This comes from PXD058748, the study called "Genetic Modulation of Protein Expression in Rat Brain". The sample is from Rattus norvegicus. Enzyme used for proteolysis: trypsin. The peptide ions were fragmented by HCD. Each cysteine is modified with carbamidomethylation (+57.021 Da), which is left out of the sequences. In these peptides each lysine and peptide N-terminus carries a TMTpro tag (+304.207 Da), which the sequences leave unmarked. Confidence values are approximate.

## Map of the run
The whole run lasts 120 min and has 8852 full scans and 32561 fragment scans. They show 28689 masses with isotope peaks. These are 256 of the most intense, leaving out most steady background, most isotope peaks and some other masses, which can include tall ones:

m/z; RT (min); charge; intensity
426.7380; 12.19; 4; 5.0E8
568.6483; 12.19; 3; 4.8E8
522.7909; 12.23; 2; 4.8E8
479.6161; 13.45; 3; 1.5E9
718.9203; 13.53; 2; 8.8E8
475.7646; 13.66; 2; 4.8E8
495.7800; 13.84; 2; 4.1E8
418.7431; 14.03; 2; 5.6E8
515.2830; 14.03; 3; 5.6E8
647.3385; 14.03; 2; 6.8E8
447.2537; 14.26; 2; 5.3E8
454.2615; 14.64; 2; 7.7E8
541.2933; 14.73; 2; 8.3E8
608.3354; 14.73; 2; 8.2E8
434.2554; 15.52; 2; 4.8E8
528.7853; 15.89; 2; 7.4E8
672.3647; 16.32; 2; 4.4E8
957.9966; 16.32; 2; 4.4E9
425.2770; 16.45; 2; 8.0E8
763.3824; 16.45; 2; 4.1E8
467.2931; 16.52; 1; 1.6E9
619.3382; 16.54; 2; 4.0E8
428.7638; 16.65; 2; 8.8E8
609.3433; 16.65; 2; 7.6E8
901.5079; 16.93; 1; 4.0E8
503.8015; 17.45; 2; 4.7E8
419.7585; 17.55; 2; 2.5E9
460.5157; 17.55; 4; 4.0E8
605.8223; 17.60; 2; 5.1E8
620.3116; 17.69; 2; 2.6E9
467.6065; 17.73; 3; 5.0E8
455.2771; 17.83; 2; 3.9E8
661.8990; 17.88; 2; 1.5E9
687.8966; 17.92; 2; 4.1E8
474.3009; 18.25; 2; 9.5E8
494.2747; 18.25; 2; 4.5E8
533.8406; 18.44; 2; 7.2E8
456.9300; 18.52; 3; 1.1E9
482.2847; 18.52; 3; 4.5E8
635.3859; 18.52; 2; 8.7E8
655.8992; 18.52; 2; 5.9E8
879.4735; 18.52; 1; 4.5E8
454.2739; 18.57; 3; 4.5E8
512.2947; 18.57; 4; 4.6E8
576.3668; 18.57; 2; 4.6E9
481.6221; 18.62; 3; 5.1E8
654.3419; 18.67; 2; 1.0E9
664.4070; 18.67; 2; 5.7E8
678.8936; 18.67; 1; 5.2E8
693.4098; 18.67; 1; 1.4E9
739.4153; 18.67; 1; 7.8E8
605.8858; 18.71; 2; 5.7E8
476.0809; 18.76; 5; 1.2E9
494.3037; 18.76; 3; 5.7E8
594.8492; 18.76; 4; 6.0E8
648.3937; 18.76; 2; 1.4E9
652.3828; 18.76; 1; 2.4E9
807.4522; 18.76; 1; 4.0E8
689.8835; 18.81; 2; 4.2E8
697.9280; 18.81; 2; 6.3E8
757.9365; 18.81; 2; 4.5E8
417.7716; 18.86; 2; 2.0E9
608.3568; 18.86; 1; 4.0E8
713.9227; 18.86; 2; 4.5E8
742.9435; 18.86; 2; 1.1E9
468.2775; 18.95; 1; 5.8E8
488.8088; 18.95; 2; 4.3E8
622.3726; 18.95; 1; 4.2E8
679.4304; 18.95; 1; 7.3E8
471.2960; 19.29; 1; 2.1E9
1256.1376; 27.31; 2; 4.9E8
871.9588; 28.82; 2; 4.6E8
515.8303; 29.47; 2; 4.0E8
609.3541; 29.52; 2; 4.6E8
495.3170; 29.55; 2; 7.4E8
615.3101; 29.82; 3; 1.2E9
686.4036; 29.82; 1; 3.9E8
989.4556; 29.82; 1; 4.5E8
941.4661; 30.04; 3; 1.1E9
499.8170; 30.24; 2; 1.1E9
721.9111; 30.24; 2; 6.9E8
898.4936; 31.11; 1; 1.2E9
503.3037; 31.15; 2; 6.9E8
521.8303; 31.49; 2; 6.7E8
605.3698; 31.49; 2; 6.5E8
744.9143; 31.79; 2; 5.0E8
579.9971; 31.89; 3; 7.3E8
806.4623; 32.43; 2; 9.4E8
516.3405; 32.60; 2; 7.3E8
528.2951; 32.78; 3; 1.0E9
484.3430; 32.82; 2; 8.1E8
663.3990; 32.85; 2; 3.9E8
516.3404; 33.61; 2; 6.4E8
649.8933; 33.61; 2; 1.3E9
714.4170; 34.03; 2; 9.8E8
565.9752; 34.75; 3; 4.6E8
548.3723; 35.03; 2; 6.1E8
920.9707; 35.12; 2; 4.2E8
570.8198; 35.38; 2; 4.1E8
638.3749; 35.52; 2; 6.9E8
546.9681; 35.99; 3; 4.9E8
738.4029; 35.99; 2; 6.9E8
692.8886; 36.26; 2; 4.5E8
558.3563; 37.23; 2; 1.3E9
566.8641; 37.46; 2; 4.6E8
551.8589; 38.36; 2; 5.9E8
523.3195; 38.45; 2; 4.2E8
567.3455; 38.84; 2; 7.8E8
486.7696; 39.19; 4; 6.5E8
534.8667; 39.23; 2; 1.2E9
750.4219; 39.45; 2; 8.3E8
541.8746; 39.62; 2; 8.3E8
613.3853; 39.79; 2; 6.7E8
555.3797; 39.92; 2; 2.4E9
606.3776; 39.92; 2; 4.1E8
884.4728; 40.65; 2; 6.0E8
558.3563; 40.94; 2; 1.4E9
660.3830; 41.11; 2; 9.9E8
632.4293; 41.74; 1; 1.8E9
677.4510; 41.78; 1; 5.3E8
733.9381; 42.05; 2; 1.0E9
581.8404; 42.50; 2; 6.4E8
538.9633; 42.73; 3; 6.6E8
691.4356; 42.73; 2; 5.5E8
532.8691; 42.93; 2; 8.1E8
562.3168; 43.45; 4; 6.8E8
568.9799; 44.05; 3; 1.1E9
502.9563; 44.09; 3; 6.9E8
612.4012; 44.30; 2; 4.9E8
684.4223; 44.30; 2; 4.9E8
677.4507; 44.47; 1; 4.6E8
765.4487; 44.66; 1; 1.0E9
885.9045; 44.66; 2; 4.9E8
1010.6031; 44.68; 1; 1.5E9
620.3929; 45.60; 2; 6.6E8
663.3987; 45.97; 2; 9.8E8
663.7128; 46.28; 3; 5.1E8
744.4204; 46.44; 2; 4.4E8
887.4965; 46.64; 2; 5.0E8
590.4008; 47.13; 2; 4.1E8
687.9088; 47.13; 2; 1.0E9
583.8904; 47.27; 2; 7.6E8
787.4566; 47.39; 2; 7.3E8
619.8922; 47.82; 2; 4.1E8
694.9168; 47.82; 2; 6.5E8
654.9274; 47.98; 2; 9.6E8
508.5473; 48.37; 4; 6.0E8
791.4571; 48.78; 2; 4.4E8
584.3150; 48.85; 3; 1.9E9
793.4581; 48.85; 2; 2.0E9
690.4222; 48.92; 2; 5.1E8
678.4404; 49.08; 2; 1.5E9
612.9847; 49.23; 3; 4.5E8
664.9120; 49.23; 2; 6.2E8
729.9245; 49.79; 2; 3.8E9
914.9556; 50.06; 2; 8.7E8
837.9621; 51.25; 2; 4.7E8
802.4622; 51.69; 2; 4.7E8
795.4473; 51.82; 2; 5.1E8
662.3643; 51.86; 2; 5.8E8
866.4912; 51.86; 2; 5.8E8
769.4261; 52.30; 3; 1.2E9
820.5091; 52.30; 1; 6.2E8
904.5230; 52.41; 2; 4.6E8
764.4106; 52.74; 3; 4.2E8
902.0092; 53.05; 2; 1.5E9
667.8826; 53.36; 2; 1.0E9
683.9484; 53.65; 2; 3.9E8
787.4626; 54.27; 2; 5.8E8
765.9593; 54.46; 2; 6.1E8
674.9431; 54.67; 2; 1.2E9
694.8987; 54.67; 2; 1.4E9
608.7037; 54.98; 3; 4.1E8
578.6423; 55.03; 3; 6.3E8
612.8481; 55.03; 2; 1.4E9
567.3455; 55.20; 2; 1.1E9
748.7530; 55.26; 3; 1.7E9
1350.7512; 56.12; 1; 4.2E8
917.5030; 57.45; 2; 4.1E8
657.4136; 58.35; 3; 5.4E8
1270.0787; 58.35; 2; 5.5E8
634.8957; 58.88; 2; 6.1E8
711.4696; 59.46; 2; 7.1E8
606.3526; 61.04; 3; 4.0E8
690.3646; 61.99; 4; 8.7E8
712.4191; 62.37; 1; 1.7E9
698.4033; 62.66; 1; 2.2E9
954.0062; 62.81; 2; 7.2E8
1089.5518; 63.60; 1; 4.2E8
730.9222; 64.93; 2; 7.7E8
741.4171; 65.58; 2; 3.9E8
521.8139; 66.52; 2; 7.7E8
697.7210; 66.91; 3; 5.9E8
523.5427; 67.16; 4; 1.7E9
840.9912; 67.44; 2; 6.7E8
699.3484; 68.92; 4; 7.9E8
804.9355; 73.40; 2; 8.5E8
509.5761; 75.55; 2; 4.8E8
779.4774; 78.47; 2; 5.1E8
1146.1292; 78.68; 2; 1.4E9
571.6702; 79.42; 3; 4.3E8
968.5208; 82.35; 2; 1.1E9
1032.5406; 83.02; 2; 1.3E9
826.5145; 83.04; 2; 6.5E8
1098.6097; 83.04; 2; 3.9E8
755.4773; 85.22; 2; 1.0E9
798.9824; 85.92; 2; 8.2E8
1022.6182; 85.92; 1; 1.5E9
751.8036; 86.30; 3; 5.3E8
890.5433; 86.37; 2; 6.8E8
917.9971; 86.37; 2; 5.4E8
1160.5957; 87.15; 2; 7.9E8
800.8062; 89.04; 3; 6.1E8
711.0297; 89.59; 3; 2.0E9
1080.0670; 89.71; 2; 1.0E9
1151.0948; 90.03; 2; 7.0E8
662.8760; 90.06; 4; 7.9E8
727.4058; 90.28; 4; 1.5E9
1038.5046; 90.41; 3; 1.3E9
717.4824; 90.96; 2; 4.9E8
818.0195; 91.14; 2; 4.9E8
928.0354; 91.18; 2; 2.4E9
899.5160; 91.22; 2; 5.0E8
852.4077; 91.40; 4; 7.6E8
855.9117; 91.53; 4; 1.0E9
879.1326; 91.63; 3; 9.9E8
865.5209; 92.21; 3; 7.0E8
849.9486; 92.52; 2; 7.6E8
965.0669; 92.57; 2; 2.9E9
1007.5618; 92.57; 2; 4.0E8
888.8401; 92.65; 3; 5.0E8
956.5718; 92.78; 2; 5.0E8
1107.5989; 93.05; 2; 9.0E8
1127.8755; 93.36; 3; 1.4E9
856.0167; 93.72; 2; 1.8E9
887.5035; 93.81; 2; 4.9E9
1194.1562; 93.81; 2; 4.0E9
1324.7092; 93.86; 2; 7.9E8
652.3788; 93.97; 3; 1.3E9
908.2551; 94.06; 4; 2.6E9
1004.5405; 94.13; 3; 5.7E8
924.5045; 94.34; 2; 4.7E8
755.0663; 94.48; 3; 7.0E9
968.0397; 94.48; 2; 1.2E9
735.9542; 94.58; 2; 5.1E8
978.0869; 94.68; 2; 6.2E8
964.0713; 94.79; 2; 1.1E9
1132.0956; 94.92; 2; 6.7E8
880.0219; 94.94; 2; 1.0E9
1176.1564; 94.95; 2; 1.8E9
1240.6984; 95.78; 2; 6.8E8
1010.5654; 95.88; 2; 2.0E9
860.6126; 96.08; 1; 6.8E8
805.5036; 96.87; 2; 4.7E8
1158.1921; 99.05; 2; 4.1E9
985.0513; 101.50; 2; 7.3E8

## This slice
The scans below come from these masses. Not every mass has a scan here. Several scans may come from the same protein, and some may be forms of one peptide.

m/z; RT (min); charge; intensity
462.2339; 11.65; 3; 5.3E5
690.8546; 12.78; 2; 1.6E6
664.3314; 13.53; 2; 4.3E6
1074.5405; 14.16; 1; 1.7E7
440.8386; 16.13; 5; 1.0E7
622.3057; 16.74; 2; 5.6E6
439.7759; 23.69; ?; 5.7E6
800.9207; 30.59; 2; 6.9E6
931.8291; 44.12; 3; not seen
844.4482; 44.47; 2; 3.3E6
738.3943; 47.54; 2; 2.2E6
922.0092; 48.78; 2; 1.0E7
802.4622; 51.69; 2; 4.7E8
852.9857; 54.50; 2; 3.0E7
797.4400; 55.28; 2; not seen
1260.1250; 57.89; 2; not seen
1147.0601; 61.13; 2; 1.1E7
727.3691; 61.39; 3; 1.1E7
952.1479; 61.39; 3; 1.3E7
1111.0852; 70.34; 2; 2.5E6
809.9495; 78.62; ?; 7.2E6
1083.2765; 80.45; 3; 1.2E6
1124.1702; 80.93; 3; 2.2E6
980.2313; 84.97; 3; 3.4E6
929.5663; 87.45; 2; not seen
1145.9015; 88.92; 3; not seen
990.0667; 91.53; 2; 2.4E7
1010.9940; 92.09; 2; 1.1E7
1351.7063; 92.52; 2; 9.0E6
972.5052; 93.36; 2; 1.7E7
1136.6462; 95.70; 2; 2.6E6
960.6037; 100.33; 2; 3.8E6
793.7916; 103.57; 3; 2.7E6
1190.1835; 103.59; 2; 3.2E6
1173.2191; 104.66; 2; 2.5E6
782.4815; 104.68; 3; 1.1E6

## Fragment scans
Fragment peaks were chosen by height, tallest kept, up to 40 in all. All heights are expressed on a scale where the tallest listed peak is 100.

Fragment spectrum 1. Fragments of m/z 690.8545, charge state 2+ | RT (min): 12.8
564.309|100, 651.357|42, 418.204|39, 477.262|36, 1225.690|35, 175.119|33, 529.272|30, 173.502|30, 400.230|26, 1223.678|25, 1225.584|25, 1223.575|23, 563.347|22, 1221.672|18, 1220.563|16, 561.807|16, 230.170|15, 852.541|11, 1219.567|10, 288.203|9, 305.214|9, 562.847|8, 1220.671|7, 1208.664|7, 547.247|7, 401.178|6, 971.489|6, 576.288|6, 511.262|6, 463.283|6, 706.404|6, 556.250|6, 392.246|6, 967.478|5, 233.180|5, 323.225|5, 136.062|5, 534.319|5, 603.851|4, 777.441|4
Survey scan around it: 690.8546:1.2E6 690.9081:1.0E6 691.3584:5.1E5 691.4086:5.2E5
Rank 1: SAATAAADNER (0.99)
Protein: DAB2 interacting protein (Dab2ip, A0A8I6A0J3)
Labelled peaks:
175.119: y_1
418.204: y_3
392.246: b_1
463.283: b_2
534.319: b_3
706.404: b_5
777.441: b_6
401.178: y_3-NH3
305.214: intact tag

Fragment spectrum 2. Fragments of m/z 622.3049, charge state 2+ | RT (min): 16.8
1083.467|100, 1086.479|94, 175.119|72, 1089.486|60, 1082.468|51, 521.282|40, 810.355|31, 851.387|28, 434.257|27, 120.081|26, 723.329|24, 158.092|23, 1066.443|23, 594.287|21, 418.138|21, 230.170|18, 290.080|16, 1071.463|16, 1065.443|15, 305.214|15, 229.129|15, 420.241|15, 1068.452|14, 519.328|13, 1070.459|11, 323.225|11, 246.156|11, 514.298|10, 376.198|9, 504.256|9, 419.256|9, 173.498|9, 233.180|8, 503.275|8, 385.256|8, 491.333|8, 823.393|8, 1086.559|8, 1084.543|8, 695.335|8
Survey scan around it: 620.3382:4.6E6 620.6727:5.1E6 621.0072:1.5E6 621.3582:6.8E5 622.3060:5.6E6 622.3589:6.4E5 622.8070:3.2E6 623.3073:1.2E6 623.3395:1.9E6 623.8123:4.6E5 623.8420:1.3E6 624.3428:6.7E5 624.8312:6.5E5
Rank 1: ECEQFAR (0.99)
Protein: Exocyst complex component (Exoc6b, A0ABK0M2U2)
Labelled peaks:
175.119: y_1
246.156: y_2
521.282: y_4
810.355: y_6
434.257: b_1
594.287: b_2
723.329: b_3
851.387: b_4
158.092: y_1-NH3
229.129: y_2-NH3
376.198: y_3-NH3
503.275: y_4-H2O
504.256: y_4-NH3
695.335: a_3
823.393: a_4
418.138: CEQ internal
120.081: imm. F
305.214: intact tag

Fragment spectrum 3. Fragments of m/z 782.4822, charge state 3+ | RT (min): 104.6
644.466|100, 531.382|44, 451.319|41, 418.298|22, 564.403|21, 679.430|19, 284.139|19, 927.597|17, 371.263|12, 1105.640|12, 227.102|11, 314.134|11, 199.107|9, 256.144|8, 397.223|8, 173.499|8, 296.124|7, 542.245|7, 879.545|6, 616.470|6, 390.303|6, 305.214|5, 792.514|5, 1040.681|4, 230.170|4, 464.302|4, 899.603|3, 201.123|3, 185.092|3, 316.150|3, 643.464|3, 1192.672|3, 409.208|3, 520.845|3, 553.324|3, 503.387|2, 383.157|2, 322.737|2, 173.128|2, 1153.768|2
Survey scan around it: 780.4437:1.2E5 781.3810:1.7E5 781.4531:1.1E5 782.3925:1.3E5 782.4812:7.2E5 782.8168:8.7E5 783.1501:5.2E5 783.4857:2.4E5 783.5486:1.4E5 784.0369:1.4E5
Rank 1: ILIPWLLSPESLDIK (0.99)
Protein: Atlastin-1 (Atl1, Q6PST4)
Labelled peaks:
451.319: y_1
564.403: y_2
679.430: y_3
792.514: y_4
879.545: y_5
1105.640: y_7
553.324: y_7++
1192.672: y_8
418.298: b_1
531.382: b_2
644.466: b_3
927.597: b_5
1040.681: b_6
1153.768: b_7
390.303: a_1
503.387: a_2
616.470: a_3
899.603: a_5
173.128: LS-CO internal
185.092: SP internal
199.107: PE-CO internal
201.123: LS internal
227.102: PE internal
256.144: PW-CO internal
284.139: PW internal
296.124: SPE-H2O internal
314.134: SPE internal
316.150: SLD internal
397.223: IPW internal
542.245: PESLD internal
305.214: intact tag

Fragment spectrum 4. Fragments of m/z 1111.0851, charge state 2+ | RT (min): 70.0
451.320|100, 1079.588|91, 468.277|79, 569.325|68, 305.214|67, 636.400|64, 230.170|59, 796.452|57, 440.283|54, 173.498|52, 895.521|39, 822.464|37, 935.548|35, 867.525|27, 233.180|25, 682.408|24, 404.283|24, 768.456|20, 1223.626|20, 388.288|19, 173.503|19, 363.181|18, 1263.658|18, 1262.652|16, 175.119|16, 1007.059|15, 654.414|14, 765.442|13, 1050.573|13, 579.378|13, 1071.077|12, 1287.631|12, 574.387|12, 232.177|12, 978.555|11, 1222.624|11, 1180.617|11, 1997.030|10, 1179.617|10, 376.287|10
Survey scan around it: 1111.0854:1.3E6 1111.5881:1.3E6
Rank 1: YTLNVM(ox)EDLGEGQK (0.99)
Protein: Plastin-3 (Pls3, Q63598)
Labelled peaks:
451.320: y_1
579.378: y_2
636.400: y_3
765.442: y_4
822.464: y_5
935.548: y_6
1050.573: y_7
1179.617: y_8
468.277: b_1
569.325: b_2
682.408: b_3
796.452: b_4
895.521: b_5
1262.652: y_9-CH4SO
978.555: b_6-CH4SO
1222.624: b_8-CH4SO
440.283: a_1
654.414: a_3
768.456: a_4
867.525: a_5
305.214: intact tag
1180.617: y_8 13C
1263.658: y_9-CH4SO 13C

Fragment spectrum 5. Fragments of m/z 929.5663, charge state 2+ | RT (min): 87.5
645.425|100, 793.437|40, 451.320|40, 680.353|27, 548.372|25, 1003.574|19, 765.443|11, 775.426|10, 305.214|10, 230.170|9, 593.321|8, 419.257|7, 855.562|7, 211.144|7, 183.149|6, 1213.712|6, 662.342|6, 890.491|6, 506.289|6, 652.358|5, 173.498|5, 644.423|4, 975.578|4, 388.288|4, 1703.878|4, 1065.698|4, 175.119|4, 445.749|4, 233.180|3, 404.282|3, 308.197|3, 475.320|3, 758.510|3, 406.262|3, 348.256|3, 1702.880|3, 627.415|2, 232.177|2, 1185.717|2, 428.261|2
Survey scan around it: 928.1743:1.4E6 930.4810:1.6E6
Rank 1: NSSSLPLPLPPK (0.99)
Protein: Phosphatidylinositol 4,5-bisphosphate 3-kinase catalytic subunit beta isoform (Pik3cb, Q9Z1L0)
Labelled peaks:
451.320: y_1
548.372: y_2
645.425: y_3
758.510: y_4
855.562: y_5
1065.698: y_7
419.257: b_1
506.289: b_2
593.321: b_3
680.353: b_4
793.437: b_5
890.491: b_6
1003.574: b_7
1213.712: b_9
627.415: y_3-H2O
662.342: b_4-H2O
775.426: b_5-H2O
652.358: a_4
765.443: a_5
975.578: a_7
1185.717: a_9
183.149: LP-CO internal
211.144: LP internal
308.197: PLP internal
305.214: intact tag

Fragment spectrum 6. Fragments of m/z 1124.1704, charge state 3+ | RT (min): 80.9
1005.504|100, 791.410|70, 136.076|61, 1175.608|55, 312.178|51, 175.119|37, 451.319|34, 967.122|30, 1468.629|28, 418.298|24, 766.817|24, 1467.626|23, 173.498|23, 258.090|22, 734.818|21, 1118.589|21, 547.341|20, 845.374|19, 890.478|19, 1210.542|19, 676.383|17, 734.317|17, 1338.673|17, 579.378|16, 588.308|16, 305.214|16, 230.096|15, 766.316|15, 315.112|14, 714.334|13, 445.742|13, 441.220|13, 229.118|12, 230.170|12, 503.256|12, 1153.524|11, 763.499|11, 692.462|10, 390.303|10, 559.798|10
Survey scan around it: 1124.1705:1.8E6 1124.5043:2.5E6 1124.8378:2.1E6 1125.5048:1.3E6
Rank 1: LEEDVDLGYVEDGTPCGPQM(ox)MCLEHR (0.90); else LEEDVDLGYVEDGTPCGPQMM(ox)CLEHR (0.10)
The site of the modification is ambiguous.
Protein: ADAM metallopeptidase domain 22 (Adam22, A0A8I5Y6E8)
Labelled peaks under the best match:
175.119: y_1
312.178: y_2
441.220: y_3
714.334: y_5
845.374: y_6
766.316: y_12++
418.298: b_1
547.341: b_2
676.383: b_3
791.410: b_4
890.478: b_5
1005.504: b_6
1118.589: b_7
1175.608: b_8
1338.673: b_9
1153.524: y_9-CH4SO
1210.542: y_10-CH4SO
1467.626: y_12-CH4SO
734.317: y_12-CH4SO++
390.303: a_1
229.118: DL internal
230.096: PC-CO internal
258.090: PC internal
315.112: PCG internal
136.076: imm. Y
305.214: intact tag
734.818: y_12-CH4SO++ 13C
766.817: y_12++ 13C
1468.629: y_12-CH4SO 13C

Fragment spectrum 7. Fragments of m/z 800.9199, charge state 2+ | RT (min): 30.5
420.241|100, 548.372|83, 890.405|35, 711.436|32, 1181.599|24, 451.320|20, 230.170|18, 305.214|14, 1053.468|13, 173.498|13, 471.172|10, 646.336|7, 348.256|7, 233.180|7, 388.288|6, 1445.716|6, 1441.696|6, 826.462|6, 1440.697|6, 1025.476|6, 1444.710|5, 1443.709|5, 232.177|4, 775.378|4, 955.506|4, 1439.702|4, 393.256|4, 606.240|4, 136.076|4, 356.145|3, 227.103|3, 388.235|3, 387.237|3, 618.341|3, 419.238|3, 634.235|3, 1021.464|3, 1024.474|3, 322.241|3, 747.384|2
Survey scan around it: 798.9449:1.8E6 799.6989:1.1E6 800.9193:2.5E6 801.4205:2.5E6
Rank 1: DPEEDYPK (0.99)
Protein: ASH2 like histone lysine methyltransferase complex subunit (Ash2l, A0A0G2JT90)
Labelled peaks:
451.320: y_1
548.372: y_2
711.436: y_3
826.462: y_4
955.506: y_5
1181.599: y_7
420.241: b_1
646.336: b_3
775.378: b_4
890.405: b_5
1053.468: b_6
618.341: a_3
747.384: a_4
1025.476: a_6
227.103: PE internal
356.145: PEE internal
471.172: PEED internal
634.235: PEEDY internal
136.076: imm. Y
305.214: intact tag

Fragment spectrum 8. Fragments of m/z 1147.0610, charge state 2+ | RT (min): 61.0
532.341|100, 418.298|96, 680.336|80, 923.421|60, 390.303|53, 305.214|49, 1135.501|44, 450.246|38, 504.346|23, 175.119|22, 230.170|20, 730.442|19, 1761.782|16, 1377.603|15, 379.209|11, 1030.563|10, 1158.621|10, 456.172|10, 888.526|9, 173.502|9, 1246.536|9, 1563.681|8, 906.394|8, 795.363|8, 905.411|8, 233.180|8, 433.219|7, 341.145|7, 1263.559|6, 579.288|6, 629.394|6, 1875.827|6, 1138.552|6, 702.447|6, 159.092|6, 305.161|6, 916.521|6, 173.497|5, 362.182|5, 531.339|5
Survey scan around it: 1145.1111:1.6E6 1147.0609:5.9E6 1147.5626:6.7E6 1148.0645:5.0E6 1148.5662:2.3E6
Rank 1: LNPTWNQPDQDTEAGFR (0.99)
Protein: MYG1 exonuclease (Myg1, Q641W2)
Labelled peaks:
175.119: y_1
379.209: y_3
450.246: y_4
579.288: y_5
680.336: y_6
795.363: y_7
923.421: y_8
1135.501: y_10
1263.559: y_11
1377.603: y_12
1563.681: y_13
1761.782: y_15
1875.827: y_16
418.298: b_1
532.341: b_2
629.394: b_3
730.442: b_4
916.521: b_5
1030.563: b_6
1158.621: b_7
305.161: y_2-NH3
362.182: y_3-NH3
433.219: y_4-NH3
905.411: y_8-H2O
906.394: y_8-NH3
1246.536: y_11-NH3
390.303: a_1
504.346: a_2
702.447: a_4
888.526: a_5
1138.552: precursor-NH3++
341.145: QPD internal
456.172: PDQD internal
159.092: imm. W
305.214: intact tag

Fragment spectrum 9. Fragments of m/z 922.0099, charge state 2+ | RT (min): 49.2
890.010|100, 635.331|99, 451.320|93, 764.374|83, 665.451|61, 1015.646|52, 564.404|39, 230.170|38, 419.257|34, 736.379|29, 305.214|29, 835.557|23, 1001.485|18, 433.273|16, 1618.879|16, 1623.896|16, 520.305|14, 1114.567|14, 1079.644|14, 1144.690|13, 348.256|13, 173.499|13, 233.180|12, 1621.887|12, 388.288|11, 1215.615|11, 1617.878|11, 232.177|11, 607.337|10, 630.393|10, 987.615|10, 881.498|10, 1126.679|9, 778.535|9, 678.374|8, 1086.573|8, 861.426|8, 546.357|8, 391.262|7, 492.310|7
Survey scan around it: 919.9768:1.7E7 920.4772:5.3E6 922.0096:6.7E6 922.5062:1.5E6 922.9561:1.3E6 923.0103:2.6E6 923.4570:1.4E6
Rank 1: NTDEPM(ox)GITLK (0.99)
Protein: Peripheral plasma membrane protein CASK (Cask, Q62915)
Labelled peaks:
451.320: y_1
564.404: y_2
665.451: y_3
778.535: y_4
835.557: y_5
1079.644: y_7
419.257: b_1
520.305: b_2
635.331: b_3
764.374: b_4
861.426: b_5
1015.646: y_7-CH4SO
1144.690: y_8-CH4SO
1001.485: b_7-CH4SO
1114.567: b_8-CH4SO
1215.615: b_9-CH4SO
391.262: a_1
492.310: a_2
607.337: a_3
736.379: a_4
890.010: precursor-CH4SO++
305.214: intact tag

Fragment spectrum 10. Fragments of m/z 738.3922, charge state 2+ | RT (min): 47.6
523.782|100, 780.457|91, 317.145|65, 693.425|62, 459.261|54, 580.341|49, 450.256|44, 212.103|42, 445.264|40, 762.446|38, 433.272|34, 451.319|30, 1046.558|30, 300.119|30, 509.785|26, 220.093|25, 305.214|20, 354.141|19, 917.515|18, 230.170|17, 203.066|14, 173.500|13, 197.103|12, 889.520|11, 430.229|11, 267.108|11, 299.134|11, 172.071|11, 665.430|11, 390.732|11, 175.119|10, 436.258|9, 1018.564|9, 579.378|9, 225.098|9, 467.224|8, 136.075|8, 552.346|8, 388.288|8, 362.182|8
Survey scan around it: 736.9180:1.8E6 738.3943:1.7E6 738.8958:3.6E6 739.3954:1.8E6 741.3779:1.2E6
Rank 1: QFISHELPNS (0.99)
Protein: Alpha/beta hydrolase domain-containing protein 17C (Abhd17c, B5DFK7)
Labelled peaks:
220.093: y_2
317.145: y_3
430.229: y_4
433.272: b_1
580.341: b_2
693.425: b_3
780.457: b_4
917.515: b_5
459.261: b_5++
1046.558: b_6
523.782: b_6++
203.066: y_2-NH3
299.134: y_3-H2O
300.119: y_3-NH3
762.446: b_4-H2O
450.256: b_5-H2O++
552.346: a_2
665.430: a_3
889.520: a_5
1018.564: a_6
197.103: SH-CO internal
212.103: PN internal
225.098: SH internal
267.108: HE internal
354.141: SHE internal
467.224: ISHE internal
305.214: intact tag

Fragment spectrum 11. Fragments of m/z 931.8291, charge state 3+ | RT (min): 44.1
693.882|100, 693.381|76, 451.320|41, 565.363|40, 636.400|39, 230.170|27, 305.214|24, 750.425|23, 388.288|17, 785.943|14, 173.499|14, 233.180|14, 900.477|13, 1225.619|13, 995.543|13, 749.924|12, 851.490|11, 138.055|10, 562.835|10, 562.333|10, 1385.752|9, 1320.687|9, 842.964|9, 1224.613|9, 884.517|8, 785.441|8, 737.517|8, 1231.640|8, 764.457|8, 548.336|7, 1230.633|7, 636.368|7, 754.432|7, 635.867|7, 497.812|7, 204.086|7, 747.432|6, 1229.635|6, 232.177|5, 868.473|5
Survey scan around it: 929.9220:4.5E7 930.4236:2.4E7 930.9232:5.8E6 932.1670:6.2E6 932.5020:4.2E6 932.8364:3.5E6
Rank 1: KQEEFDIANNGSSQANK picked at isotope +1 (0.90)
Protein: Tripeptidyl-peptidase 2 (Tpp2, Q64560)
Labelled peaks:
451.320: y_1
565.363: y_2
636.400: y_3
764.457: y_4
851.490: y_5
995.543: y_7
737.517: b_1
497.812: b_3++
562.333: b_4++
635.867: b_5++
1385.752: b_6
693.381: b_6++
749.924: b_7++
785.441: b_8++
548.336: y_2-NH3
747.432: y_4-NH3
305.214: intact tag
562.835: b_4++ 13C
636.368: b_5++ 13C
693.882: b_6++ 13C
750.425: b_7++ 13C
785.943: b_8++ 13C

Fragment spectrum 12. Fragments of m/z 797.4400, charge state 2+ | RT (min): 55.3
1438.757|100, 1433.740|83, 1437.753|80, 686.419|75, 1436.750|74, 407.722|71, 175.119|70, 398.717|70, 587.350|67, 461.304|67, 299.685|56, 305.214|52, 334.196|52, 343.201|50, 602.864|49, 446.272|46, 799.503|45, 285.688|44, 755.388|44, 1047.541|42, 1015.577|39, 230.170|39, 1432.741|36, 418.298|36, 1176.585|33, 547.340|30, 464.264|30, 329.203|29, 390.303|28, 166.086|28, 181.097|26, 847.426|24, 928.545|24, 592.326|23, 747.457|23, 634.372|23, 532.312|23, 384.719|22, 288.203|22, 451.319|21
Rank 1: LESLGQSELASR (0.99)
Protein: Maspardin (Spg21, Q5XIC4)
Labelled peaks:
175.119: y_1
446.272: y_4
847.426: y_8
1047.541: y_10
1176.585: y_11
418.298: b_1
547.340: b_2
634.372: b_3
747.457: b_4
390.303: a_1
305.214: intact tag

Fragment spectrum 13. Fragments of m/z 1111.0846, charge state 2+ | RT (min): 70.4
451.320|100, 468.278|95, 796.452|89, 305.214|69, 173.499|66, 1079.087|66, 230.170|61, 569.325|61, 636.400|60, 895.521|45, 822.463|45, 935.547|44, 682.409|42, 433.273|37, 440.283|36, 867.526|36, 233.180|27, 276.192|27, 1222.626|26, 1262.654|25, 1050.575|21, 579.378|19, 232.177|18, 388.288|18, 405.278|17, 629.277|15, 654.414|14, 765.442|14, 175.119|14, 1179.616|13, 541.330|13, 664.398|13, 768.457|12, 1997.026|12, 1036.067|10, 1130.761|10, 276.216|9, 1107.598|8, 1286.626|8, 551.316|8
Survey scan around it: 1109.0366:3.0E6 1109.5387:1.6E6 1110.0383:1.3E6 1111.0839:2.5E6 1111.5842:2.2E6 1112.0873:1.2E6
Same precursor as scan 4 and at about the same time. Recurring here: that scan's y_1, y_2, y_3, y_4, y_5, y_6, y_7 and y_8.
Rank 1: YTLNVM(ox)EDLGEGQK (0.99)
Protein: Plastin-3 (Pls3, Q63598)
Labelled peaks:
451.320: y_1
579.378: y_2
636.400: y_3
765.442: y_4
822.463: y_5
935.547: y_6
1050.575: y_7
1179.616: y_8
468.278: b_1
569.325: b_2
682.409: b_3
796.452: b_4
895.521: b_5
1286.626: b_8
1262.654: y_9-CH4SO
551.316: b_2-H2O
664.398: b_3-H2O
1107.598: b_7-CH4SO
1222.626: b_8-CH4SO
440.283: a_1
541.330: a_2
654.414: a_3
768.457: a_4
867.526: a_5
1079.087: precursor-CH4SO++
305.214: intact tag

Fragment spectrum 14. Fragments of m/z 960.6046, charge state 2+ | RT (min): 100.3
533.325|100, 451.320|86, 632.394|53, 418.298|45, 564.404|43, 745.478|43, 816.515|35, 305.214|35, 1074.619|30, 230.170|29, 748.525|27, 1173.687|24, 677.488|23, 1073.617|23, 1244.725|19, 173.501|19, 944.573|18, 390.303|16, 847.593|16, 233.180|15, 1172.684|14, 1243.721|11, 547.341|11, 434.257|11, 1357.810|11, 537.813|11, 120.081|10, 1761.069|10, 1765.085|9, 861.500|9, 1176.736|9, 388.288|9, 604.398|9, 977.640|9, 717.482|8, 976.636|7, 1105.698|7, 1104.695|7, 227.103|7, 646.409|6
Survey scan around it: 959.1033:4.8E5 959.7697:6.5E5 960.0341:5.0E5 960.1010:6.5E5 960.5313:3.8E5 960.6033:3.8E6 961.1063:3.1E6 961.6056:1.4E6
Rank 1: LDVLAQEVALLK (0.99)
Protein: Ribosomal RNA-processing protein 42 (Exosc7, A0ABK0M8G9)
Labelled peaks:
451.320: y_1
564.404: y_2
677.488: y_3
748.525: y_4
847.593: y_5
976.636: y_6
1104.695: y_7
418.298: b_1
533.325: b_2
632.394: b_3
745.478: b_4
816.515: b_5
944.573: b_6
1073.617: b_7
1172.684: b_8
1243.721: b_9
390.303: a_1
604.398: a_3
717.482: a_4
305.214: intact tag
977.640: y_6 13C
1074.619: b_7 13C
1105.698: y_7 13C

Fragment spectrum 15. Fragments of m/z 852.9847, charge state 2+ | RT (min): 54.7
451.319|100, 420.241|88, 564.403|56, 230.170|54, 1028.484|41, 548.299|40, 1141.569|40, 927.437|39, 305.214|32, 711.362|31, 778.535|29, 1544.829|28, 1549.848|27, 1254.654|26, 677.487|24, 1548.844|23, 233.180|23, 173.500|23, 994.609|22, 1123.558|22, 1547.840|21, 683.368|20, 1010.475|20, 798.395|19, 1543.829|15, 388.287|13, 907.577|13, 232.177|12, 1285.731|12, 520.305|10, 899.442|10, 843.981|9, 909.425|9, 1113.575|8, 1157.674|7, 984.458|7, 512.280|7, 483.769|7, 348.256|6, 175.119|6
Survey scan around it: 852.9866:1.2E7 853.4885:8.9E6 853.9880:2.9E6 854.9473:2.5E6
Rank 1: DQYSETLLK (0.99)
Protein: Exocyst complex component (Exoc6b, A0ABK0M2U2)
Labelled peaks:
451.319: y_1
564.403: y_2
677.487: y_3
778.535: y_4
907.577: y_5
994.609: y_6
1157.674: y_7
1285.731: y_8
420.241: b_1
548.299: b_2
711.362: b_3
798.395: b_4
927.437: b_5
1028.484: b_6
1141.569: b_7
1254.654: b_8
909.425: b_5-H2O
1010.475: b_6-H2O
1123.558: b_7-H2O
520.305: a_2
683.368: a_3
899.442: a_5
1113.575: a_7
843.981: precursor-H2O++
305.214: intact tag

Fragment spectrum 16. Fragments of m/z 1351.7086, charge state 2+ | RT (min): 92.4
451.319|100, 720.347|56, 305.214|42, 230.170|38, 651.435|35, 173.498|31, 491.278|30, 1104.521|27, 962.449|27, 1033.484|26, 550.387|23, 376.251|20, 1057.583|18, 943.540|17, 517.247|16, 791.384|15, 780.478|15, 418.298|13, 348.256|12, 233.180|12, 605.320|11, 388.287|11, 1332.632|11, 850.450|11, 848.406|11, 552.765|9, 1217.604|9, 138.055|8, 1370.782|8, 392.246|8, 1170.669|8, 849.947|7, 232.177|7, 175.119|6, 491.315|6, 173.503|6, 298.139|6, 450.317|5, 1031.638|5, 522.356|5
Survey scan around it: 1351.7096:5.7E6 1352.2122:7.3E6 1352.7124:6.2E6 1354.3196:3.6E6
Rank 1: ADNDAGNAAIDSLLNYETVK (0.99)
Protein: Iron-sulfur clusters transporter ABCB7, mitochondrial (Abcb7, Q704E8)
Labelled peaks:
451.319: y_1
550.387: y_2
651.435: y_3
780.478: y_4
943.540: y_5
1057.583: y_6
1170.669: y_7
1370.782: y_9
376.251: b_1
491.278: b_2
605.320: b_3
720.347: b_4
791.384: b_5
848.406: b_6
962.449: b_7
1033.484: b_8
1104.521: b_9
1217.604: b_10
1332.632: b_11
348.256: a_1
305.214: intact tag

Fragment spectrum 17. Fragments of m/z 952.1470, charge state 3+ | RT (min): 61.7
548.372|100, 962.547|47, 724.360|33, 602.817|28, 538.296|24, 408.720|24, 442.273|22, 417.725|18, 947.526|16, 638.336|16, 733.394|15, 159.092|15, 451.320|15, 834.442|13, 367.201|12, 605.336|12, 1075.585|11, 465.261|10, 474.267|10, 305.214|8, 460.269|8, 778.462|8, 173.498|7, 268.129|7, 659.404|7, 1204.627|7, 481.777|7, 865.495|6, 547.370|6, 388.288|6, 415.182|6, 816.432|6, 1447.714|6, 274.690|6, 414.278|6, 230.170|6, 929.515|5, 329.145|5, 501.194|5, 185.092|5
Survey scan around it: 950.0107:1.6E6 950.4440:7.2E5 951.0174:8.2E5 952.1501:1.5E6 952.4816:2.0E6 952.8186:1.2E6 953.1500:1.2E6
Rank 1: HYQTIQEAGDWCVPSTEPK (0.99)
Protein: [Pyruvate dehydrogenase (acetyl-transferring)] kinase isozyme 2, mitochondrial (Pdk2, Q64536)
Labelled peaks:
451.320: y_1
548.372: y_2
274.690: y_2++
778.462: y_4
865.495: y_5
962.547: y_6
481.777: y_6++
442.273: b_1
605.336: b_2
733.394: b_3
367.201: b_3++
834.442: b_4
417.725: b_4++
947.526: b_5
474.267: b_5++
1075.585: b_6
538.296: b_6++
1204.627: b_7
602.817: b_7++
638.336: b_8++
1447.714: b_10
724.360: b_10++
659.404: y_3-H2O
816.432: b_4-H2O
408.720: b_4-H2O++
929.515: b_5-H2O
465.261: b_5-H2O++
414.278: a_1
185.092: PS internal
329.145: QEA internal
415.182: PSTE internal
159.092: imm. W
305.214: intact tag

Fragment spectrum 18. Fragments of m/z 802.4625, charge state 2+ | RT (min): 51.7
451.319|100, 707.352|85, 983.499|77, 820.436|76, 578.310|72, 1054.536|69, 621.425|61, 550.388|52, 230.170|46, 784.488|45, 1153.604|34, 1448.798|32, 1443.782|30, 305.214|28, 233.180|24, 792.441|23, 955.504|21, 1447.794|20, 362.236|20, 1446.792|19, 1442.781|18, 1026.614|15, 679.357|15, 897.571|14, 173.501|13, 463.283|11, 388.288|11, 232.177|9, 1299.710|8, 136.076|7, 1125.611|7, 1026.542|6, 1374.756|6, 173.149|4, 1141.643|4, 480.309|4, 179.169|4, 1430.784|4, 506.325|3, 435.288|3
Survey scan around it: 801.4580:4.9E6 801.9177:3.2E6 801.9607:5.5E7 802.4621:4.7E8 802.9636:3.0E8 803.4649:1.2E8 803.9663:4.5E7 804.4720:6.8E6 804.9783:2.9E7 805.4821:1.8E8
Rank 1: GTDELYAVK (0.99)
Protein: Protein kinase C beta type (Prkcb, P68403)
Labelled peaks:
451.319: y_1
550.388: y_2
621.425: y_3
784.488: y_4
897.571: y_5
1026.614: y_6
1141.643: y_7
362.236: b_1
463.283: b_2
578.310: b_3
707.352: b_4
820.436: b_5
983.499: b_6
1054.536: b_7
1153.604: b_8
435.288: a_2
679.357: a_4
792.441: a_5
955.504: a_6
1026.542: a_7
1125.611: a_8
136.076: imm. Y
305.214: intact tag

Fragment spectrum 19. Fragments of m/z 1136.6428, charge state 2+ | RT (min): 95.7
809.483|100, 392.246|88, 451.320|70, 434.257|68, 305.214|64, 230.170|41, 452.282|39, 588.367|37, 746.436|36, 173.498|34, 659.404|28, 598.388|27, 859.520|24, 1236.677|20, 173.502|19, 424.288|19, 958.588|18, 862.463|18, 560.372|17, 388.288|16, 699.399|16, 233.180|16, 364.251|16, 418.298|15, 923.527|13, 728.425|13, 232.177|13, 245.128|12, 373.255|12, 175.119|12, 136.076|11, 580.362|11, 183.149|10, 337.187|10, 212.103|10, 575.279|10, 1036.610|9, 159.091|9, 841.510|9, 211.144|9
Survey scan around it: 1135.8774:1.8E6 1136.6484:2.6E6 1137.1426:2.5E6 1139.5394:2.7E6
Rank 1: SPVASIVYDLNPNFK (0.99)
Protein: Asparagine--tRNA ligase, cytoplasmic (Nars1, F1LPV0)
Labelled peaks:
451.320: y_1
598.388: y_2
809.483: y_4
923.527: y_5
1036.610: y_6
392.246: b_1
588.367: b_3
659.404: b_4
746.436: b_5
859.520: b_6
958.588: b_7
1236.677: b_9
728.425: b_5-H2O
841.510: b_6-H2O
364.251: a_1
560.372: a_3
212.103: NP internal
136.076: imm. Y
305.214: intact tag

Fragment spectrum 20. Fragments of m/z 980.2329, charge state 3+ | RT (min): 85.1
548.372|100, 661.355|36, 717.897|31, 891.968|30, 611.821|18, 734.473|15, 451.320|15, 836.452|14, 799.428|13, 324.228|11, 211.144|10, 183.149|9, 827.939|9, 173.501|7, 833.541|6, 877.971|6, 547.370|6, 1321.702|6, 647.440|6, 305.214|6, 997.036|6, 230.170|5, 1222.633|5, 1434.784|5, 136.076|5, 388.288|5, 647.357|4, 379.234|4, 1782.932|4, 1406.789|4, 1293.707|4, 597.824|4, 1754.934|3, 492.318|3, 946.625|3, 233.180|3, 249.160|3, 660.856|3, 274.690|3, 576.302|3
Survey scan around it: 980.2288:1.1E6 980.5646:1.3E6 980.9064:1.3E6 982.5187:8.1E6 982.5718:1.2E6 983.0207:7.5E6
Rank 1: SRPSSTSSGAVLYGQPLLVSVPK (0.99)
Protein: Ubiquitin carboxyl-terminal hydrolase 4 (Usp4, B2GUZ1)
Labelled peaks:
451.320: y_1
548.372: y_2
274.690: y_2++
647.440: y_3
734.473: y_4
833.541: y_5
946.625: y_6
576.302: b_9++
1222.633: b_10
611.821: b_10++
1321.702: b_11
661.355: b_11++
1434.784: b_12
717.897: b_12++
799.428: b_13++
827.939: b_14++
1782.932: b_15
891.968: b_15++
997.036: b_17++
1293.707: a_11
1406.789: a_12
1754.934: a_15
183.149: PL-CO internal
211.144: PL internal
324.228: PLL internal
136.076: imm. Y
305.214: intact tag

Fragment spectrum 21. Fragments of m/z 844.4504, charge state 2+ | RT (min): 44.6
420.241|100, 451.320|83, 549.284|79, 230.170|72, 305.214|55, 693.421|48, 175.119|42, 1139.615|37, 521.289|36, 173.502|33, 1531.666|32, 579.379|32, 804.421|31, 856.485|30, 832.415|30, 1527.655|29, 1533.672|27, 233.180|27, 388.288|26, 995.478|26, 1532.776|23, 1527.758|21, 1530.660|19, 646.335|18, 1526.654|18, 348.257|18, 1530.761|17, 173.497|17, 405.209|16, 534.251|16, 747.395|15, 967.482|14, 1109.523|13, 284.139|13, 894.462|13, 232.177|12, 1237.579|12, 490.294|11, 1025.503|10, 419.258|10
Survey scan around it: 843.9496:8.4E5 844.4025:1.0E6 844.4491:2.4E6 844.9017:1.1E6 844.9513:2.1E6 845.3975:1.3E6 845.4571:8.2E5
Rank 1: DEPWYNQK (0.99)
Protein: Phospholipid-transporting ATPase (Atp11b, A0A8I6ATU1)
Labelled peaks:
451.320: y_1
579.379: y_2
693.421: y_3
856.485: y_4
1139.615: y_6
420.241: b_1
549.284: b_2
646.335: b_3
832.415: b_4
995.478: b_5
1109.523: b_6
1237.579: b_7
521.289: a_2
804.421: a_4
967.482: a_5
284.139: PW internal
305.214: intact tag
Further peaks fit a co-eluting peptide: GGAEQFMEETER [z=2] - y_1 175.119, y_3 405.209, b_2 419.258, b_3 490.294, y_4 534.251, b_5 747.395, b_6 894.462, b_7 1025.503

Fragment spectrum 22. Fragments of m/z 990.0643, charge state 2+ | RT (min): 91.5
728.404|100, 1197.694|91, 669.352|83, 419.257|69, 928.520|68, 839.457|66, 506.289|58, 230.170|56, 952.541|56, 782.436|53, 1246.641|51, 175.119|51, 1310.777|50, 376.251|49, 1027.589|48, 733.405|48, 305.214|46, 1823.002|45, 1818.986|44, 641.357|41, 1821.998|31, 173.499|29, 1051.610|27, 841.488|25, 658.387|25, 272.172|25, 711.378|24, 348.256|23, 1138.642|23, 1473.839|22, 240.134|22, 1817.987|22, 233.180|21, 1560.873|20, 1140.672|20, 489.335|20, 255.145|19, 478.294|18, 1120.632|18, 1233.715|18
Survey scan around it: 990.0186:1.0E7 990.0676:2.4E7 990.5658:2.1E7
Rank 1: NSYLGLVSLPAASVAGR (0.99)
Protein: DAB2 interacting protein (Dab2ip, A0A8I6A0J3)
Labelled peaks:
175.119: y_1
728.404: y_8
841.488: y_9
928.520: y_10
1027.589: y_11
1140.672: y_12
1197.694: y_13
1310.777: y_14
1473.839: y_15
1560.873: y_16
419.257: b_1
506.289: b_2
669.352: b_3
782.436: b_4
839.457: b_5
952.541: b_6
1051.610: b_7
1138.642: b_8
711.378: y_8-NH3
1120.632: b_8-H2O
1233.715: b_9-H2O
478.294: a_2
641.357: a_3
240.134: PAA internal
305.214: intact tag

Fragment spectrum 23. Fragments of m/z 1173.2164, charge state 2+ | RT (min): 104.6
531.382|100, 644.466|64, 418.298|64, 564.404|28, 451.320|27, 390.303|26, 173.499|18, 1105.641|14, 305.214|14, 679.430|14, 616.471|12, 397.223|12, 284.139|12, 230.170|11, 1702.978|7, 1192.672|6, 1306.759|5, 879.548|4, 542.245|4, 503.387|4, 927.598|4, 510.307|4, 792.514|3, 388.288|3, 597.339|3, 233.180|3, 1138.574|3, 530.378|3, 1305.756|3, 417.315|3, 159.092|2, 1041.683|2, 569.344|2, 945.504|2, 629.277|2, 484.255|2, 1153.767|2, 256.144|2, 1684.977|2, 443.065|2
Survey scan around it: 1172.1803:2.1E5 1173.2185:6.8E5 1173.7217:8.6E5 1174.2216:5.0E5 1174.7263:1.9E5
The same neutral mass as scan 3, in a different charge state and at about the same time. Shared peaks include scan 3's b_7, y_1, y_2, y_3, y_4, y_5, y_7 and y_8.
Rank 1: ILIPWLLSPESLDIK (0.99)
Protein: Atlastin-1 (Atl1, Q6PST4)
Labelled peaks:
451.320: y_1
564.404: y_2
679.430: y_3
792.514: y_4
879.548: y_5
1105.641: y_7
1192.672: y_8
1305.756: y_9
418.298: b_1
531.382: b_2
644.466: b_3
927.598: b_5
1153.767: b_7
390.303: a_1
503.387: a_2
616.471: a_3
256.144: PW-CO internal
284.139: PW internal
397.223: IPW internal
510.307: LIPW internal
542.245: PESLD internal
597.339: PWLLS internal
159.092: imm. W
305.214: intact tag

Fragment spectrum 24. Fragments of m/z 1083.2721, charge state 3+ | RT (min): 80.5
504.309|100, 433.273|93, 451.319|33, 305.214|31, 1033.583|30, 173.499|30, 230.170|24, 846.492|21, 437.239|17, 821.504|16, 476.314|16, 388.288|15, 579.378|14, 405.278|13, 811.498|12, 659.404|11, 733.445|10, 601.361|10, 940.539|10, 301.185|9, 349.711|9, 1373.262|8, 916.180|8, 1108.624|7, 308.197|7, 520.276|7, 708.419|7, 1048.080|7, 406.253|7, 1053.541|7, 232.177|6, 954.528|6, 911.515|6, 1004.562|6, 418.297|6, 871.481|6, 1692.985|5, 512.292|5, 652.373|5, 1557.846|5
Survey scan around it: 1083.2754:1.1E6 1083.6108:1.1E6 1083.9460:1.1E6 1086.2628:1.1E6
Rank 1: QAPPLETLSVSEPEKPDLEQK (0.90)
Protein: Similar to alpha4-b protein (Predicted) (Igbp1b, A6IMM1)
Labelled peaks:
451.319: y_1
579.378: y_2
708.419: y_3
821.504: y_4
1033.583: y_6
733.445: y_7++
846.492: y_9++
954.528: y_11++
433.273: b_1
504.309: b_2
601.361: b_3
811.498: b_5
940.539: b_6
405.278: a_1
476.314: a_2
308.197: PPL internal
437.239: PPLE internal
659.404: PEK internal
871.481: PEKPD internal
305.214: intact tag

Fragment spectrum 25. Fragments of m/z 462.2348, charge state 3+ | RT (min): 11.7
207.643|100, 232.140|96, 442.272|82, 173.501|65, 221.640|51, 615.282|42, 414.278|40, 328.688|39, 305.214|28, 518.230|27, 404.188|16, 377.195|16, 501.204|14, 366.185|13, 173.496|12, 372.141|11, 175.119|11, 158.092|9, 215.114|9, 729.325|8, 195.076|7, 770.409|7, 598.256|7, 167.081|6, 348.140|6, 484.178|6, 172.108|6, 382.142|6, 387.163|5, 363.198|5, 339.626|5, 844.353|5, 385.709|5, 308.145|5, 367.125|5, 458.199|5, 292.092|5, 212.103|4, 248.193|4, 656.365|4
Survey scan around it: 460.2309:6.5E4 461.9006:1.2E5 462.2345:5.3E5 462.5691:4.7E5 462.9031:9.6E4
Rank 1: HVDNPNGDGR (0.99)
Protein: Egl nine homolog 1 (Egln1, P59722) (or a close relative)
Labelled peaks:
175.119: y_1
232.140: y_2
404.188: y_4
518.230: y_5
615.282: y_6
308.145: y_6++
729.325: y_7
844.353: y_8
442.272: b_1
221.640: b_1++
656.365: b_3
328.688: b_3++
770.409: b_4
385.709: b_4++
158.092: y_1-NH3
215.114: y_2-NH3
387.163: y_4-NH3
501.204: y_5-NH3
598.256: y_6-NH3
377.195: b_4-NH3++
414.278: a_1
212.103: NP internal
305.214: intact tag

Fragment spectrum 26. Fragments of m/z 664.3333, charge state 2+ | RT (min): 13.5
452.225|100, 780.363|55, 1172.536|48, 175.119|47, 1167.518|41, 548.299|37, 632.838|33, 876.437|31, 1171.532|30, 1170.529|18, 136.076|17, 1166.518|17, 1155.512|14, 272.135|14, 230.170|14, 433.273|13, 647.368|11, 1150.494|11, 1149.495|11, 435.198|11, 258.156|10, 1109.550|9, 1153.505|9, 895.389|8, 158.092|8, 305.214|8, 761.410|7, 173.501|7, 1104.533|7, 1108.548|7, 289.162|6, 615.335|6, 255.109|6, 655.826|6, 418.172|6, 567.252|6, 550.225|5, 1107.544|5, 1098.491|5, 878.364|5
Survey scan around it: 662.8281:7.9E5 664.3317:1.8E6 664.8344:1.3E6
Rank 1: QDVNDYNR (0.99)
Protein: E3 ubiquitin-protein ligase RNF170 (Rnf170, A6IVZ0)
Labelled peaks:
175.119: y_1
289.162: y_2
452.225: y_3
567.252: y_4
780.363: y_6
895.389: y_7
433.273: b_1
548.299: b_2
647.368: b_3
761.410: b_4
876.437: b_5
158.092: y_1-NH3
272.135: y_2-NH3
435.198: y_3-NH3
550.225: y_4-NH3
878.364: y_7-NH3
136.076: imm. Y
305.214: intact tag

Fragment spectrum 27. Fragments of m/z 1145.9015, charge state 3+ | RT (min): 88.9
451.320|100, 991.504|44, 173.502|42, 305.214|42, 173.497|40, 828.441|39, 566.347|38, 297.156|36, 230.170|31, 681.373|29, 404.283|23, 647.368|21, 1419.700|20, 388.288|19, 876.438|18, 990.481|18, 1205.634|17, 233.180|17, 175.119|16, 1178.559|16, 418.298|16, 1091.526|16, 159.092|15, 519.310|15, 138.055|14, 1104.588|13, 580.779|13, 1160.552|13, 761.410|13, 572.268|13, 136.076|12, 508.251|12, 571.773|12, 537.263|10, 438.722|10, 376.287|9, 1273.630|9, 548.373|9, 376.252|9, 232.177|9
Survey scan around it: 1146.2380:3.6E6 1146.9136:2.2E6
Rank 1: VDQNDNTSLQWSNPAQQTLYFDDK (0.99)
Protein: Cell adhesion molecule 2 (Cadm2, Q1WIM2)
Labelled peaks:
451.320: y_1
566.347: y_2
681.373: y_3
828.441: y_4
991.504: y_5
1104.588: y_6
1205.634: y_7
404.283: b_1
519.310: b_2
647.368: b_3
761.410: b_4
876.438: b_5
990.481: b_6
1091.526: b_7
1178.559: b_8
1419.700: b_10
1160.552: b_8-H2O
1273.630: b_9-H2O
376.287: a_1
297.156: PAQ internal
136.076: imm. Y
159.092: imm. W
305.214: intact tag

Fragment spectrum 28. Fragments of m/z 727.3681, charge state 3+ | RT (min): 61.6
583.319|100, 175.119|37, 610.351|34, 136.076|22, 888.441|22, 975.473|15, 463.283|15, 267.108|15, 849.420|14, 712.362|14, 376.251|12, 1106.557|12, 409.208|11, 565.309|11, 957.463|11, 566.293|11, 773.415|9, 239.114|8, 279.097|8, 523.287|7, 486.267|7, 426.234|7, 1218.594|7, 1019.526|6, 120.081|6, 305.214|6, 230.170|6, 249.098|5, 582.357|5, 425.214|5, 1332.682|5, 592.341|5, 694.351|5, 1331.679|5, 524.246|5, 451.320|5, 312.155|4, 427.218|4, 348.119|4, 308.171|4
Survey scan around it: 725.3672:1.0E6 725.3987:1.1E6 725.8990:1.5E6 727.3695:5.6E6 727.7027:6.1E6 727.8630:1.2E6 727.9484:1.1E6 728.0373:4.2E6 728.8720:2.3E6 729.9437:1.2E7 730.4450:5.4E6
Rank 1: ASFYDSVSGLHEPPVDR (0.99)
Protein: Myosin-10 (Myh10, A0A8I6GLM0)
Labelled peaks:
175.119: y_1
486.267: y_4
583.319: y_5
712.362: y_6
849.420: y_7
425.214: y_7++
1019.526: y_9
1106.557: y_10
376.251: b_1
463.283: b_2
610.351: b_3
773.415: b_4
888.441: b_5
975.473: b_6
1218.594: b_9
1331.679: b_10
565.309: y_5-H2O
566.293: y_5-NH3
694.351: y_6-H2O
592.341: b_3-H2O
957.463: b_6-H2O
582.357: a_3
239.114: HE-CO internal
249.098: HE-H2O internal
267.108: HE internal
279.097: YD internal
308.171: GLH internal
312.155: PVD internal
409.208: PPVD internal
120.081: imm. F
136.076: imm. Y
305.214: intact tag
1332.682: b_10 13C

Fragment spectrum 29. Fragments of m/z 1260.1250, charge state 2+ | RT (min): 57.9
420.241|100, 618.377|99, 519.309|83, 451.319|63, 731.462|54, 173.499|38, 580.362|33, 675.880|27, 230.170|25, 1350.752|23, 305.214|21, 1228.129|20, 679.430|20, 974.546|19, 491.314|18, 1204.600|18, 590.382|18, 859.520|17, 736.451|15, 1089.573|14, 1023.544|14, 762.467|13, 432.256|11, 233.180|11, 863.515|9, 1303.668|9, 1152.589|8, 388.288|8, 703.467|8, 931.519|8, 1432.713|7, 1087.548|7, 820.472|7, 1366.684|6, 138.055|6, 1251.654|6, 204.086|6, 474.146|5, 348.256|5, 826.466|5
Rank 1: DVVIQDDDVECTM(ox)VEK (0.99)
Protein: Protein kinase C beta type (Prkcb, P68403) (or a close relative)
Labelled peaks:
451.319: y_1
580.362: y_2
679.430: y_3
826.466: y_4
1087.548: y_6
420.241: b_1
519.309: b_2
618.377: b_3
731.462: b_4
859.520: b_5
974.546: b_6
1089.573: b_7
1204.600: b_8
1303.668: b_9
1432.713: b_10
762.467: y_4-CH4SO
863.515: y_5-CH4SO
1023.544: y_6-CH4SO
1152.589: y_7-CH4SO
1251.654: y_8-CH4SO
1366.684: y_9-CH4SO
491.314: a_2
590.382: a_3
703.467: a_4
1228.129: precursor-CH4SO++
474.146: QDDD internal
305.214: intact tag

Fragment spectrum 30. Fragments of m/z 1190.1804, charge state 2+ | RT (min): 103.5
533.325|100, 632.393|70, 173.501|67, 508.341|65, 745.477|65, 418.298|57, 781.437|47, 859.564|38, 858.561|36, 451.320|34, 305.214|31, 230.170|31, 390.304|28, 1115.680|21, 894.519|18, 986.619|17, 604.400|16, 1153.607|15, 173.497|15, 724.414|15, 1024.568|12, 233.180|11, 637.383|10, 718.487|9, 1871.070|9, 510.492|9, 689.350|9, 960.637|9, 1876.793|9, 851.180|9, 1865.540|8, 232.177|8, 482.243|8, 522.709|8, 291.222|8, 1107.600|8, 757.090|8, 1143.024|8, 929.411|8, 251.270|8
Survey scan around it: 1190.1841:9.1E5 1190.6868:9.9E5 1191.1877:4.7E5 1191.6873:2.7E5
Rank 1: IDVLLQQIEELGSEGK (0.99)
Protein: Luc7-like protein (Luc7l3, D3ZFB2)
Labelled peaks:
451.320: y_1
508.341: y_2
637.383: y_3
724.414: y_4
781.437: y_5
894.519: y_6
418.298: b_1
533.325: b_2
632.393: b_3
745.477: b_4
858.561: b_5
986.619: b_6
390.304: a_1
604.400: a_3
305.214: intact tag
859.564: b_5 13C

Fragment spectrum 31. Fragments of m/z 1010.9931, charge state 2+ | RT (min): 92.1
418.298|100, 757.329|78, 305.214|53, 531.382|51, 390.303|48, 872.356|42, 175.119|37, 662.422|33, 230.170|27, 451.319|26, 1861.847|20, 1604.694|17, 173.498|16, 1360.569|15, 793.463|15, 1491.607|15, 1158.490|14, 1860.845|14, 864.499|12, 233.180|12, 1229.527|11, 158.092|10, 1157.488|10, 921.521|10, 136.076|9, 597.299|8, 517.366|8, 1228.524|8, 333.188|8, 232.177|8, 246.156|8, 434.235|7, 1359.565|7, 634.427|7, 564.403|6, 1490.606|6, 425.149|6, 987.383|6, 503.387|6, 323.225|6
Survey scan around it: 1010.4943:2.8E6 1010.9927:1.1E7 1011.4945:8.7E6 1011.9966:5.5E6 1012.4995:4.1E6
Rank 1: LLMMAGIDDCYTSAR (0.99)
Protein: Small ribosomal subunit protein uS5 (Rps2, P27952)
Labelled peaks:
175.119: y_1
246.156: y_2
333.188: y_3
434.235: y_4
597.299: y_5
757.329: y_6
872.356: y_7
987.383: y_8
1157.488: y_10
1228.524: y_11
1359.565: y_12
1490.606: y_13
418.298: b_1
531.382: b_2
662.422: b_3
793.463: b_4
864.499: b_5
921.521: b_6
158.092: y_1-NH3
390.303: a_1
503.387: a_2
634.427: a_3
425.149: CYT internal
136.076: imm. Y
305.214: intact tag
1158.490: y_10 13C
1229.527: y_11 13C

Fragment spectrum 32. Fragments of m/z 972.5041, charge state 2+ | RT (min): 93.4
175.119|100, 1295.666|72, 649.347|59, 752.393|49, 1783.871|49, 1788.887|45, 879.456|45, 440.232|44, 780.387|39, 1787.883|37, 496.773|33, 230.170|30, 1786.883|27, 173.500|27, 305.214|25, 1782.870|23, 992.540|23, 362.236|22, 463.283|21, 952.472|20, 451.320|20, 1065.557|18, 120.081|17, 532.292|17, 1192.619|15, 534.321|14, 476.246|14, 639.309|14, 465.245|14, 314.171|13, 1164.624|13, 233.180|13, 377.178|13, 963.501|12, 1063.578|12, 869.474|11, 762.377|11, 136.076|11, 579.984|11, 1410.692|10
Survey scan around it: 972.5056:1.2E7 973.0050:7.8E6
Rank 1: GTADMVLAELYVSDR (0.99)
Protein: Asparagine--tRNA ligase, cytoplasmic (Nars1, F1LPV0)
Labelled peaks:
175.119: y_1
377.178: y_3
476.246: y_4
639.309: y_5
752.393: y_6
952.472: y_8
1065.557: y_9
1164.624: y_10
1295.666: y_11
1410.692: y_12
362.236: b_1
463.283: b_2
534.321: b_3
649.347: b_4
780.387: b_5
879.456: b_6
992.540: b_7
1063.578: b_8
1192.619: b_9
762.377: b_5-H2O
963.501: precursor-H2O++
314.171: LAE internal
136.076: imm. Y
305.214: intact tag

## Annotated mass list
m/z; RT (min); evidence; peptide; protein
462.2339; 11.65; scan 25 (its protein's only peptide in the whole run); HVDNPNGDGR; Egln1 (or a close relative) (rests on one peptide)
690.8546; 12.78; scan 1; SAATAAADNER; Dab2ip
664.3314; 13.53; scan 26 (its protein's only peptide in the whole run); QDVNDYNR; Rnf170 (rests on one peptide)
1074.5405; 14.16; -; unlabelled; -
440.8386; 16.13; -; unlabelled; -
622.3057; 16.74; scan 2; ECEQFAR; Exoc6b
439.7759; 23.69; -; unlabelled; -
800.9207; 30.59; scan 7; DPEEDYPK; Ash2l
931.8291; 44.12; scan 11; KQEEFDIANNGSSQANK picked at isotope +1; Tpp2
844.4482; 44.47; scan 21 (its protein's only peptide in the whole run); DEPWYNQK; Atp11b (rests on one peptide)
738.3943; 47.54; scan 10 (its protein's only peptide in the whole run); QFISHELPNS; Abhd17c (rests on one peptide)
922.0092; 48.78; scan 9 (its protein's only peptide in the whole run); NTDEPM(ox)GITLK; Cask (rests on one peptide)
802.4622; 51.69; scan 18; GTDELYAVK; Prkcb
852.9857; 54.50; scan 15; DQYSETLLK; Exoc6b
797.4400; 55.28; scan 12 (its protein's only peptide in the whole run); LESLGQSELASR; Spg21 (rests on one peptide)
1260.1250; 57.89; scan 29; DVVIQDDDVECTM(ox)VEK; Prkcb (or a close relative)
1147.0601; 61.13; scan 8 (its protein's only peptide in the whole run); LNPTWNQPDQDTEAGFR; Myg1 (rests on one peptide)
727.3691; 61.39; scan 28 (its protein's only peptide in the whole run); ASFYDSVSGLHEPPVDR; Myh10 (rests on one peptide)
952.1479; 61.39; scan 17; HYQTIQEAGDWCVPSTEPK; Pdk2
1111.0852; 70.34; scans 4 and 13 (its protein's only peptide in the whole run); YTLNVM(ox)EDLGEGQK; Pls3 (rests on one peptide)
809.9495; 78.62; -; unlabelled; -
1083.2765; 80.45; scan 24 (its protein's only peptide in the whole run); QAPPLETLSVSEPEKPDLEQK; Igbp1b (rests on one peptide)
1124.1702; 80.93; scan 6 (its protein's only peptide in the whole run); LEEDVDLGYVEDGTPCGPQM(ox)MCLEHR (site uncertain); Adam22 (rests on one peptide)
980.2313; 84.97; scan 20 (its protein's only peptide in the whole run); SRPSSTSSGAVLYGQPLLVSVPK; Usp4 (rests on one peptide)
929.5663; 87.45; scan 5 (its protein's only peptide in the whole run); NSSSLPLPLPPK; Pik3cb (rests on one peptide)
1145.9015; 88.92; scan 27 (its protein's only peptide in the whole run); VDQNDNTSLQWSNPAQQTLYFDDK; Cadm2 (rests on one peptide)
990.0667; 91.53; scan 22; NSYLGLVSLPAASVAGR; Dab2ip
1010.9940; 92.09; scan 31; LLMMAGIDDCYTSAR; Rps2
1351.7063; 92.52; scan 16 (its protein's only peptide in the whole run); ADNDAGNAAIDSLLNYETVK; Abcb7 (rests on one peptide)
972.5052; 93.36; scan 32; GTADMVLAELYVSDR; Nars1
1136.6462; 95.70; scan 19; SPVASIVYDLNPNFK; Nars1
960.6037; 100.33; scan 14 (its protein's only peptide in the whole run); LDVLAQEVALLK; Exosc7 (rests on one peptide)
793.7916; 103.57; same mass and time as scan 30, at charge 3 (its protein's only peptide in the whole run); IDVLLQQIEELGSEGK; Luc7l3 (rests on one peptide)
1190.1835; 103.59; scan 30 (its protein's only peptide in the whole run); IDVLLQQIEELGSEGK; Luc7l3 (rests on one peptide)
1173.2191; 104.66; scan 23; ILIPWLLSPESLDIK; Atl1
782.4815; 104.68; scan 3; ILIPWLLSPESLDIK; Atl1

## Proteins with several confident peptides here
- Scans 1 and 22: 2 peptides of DAB2 interacting protein (Dab2ip, A0A8I6A0J3). These scans cover residues 111-121 and 288-304 of its 1189 residues.
- Scans 2 and 15: 2 peptides of Exocyst complex component (Exoc6b, A0ABK0M2U2). These scans cover residues 430-438 and 704-710 of its 814 residues.
- Scans 18 and 29: 2 peptides of Protein kinase C beta type (Prkcb, P68403). These scans cover residues 363-371 and 376-391 of its 671 residues. 1 of the peptides could also come from a close relative.
- Scans 19 and 32: 2 peptides of Asparagine--tRNA ligase, cytoplasmic (Nars1, F1LPV0). These scans cover residues 8-22 and 379-393 of its 559 residues.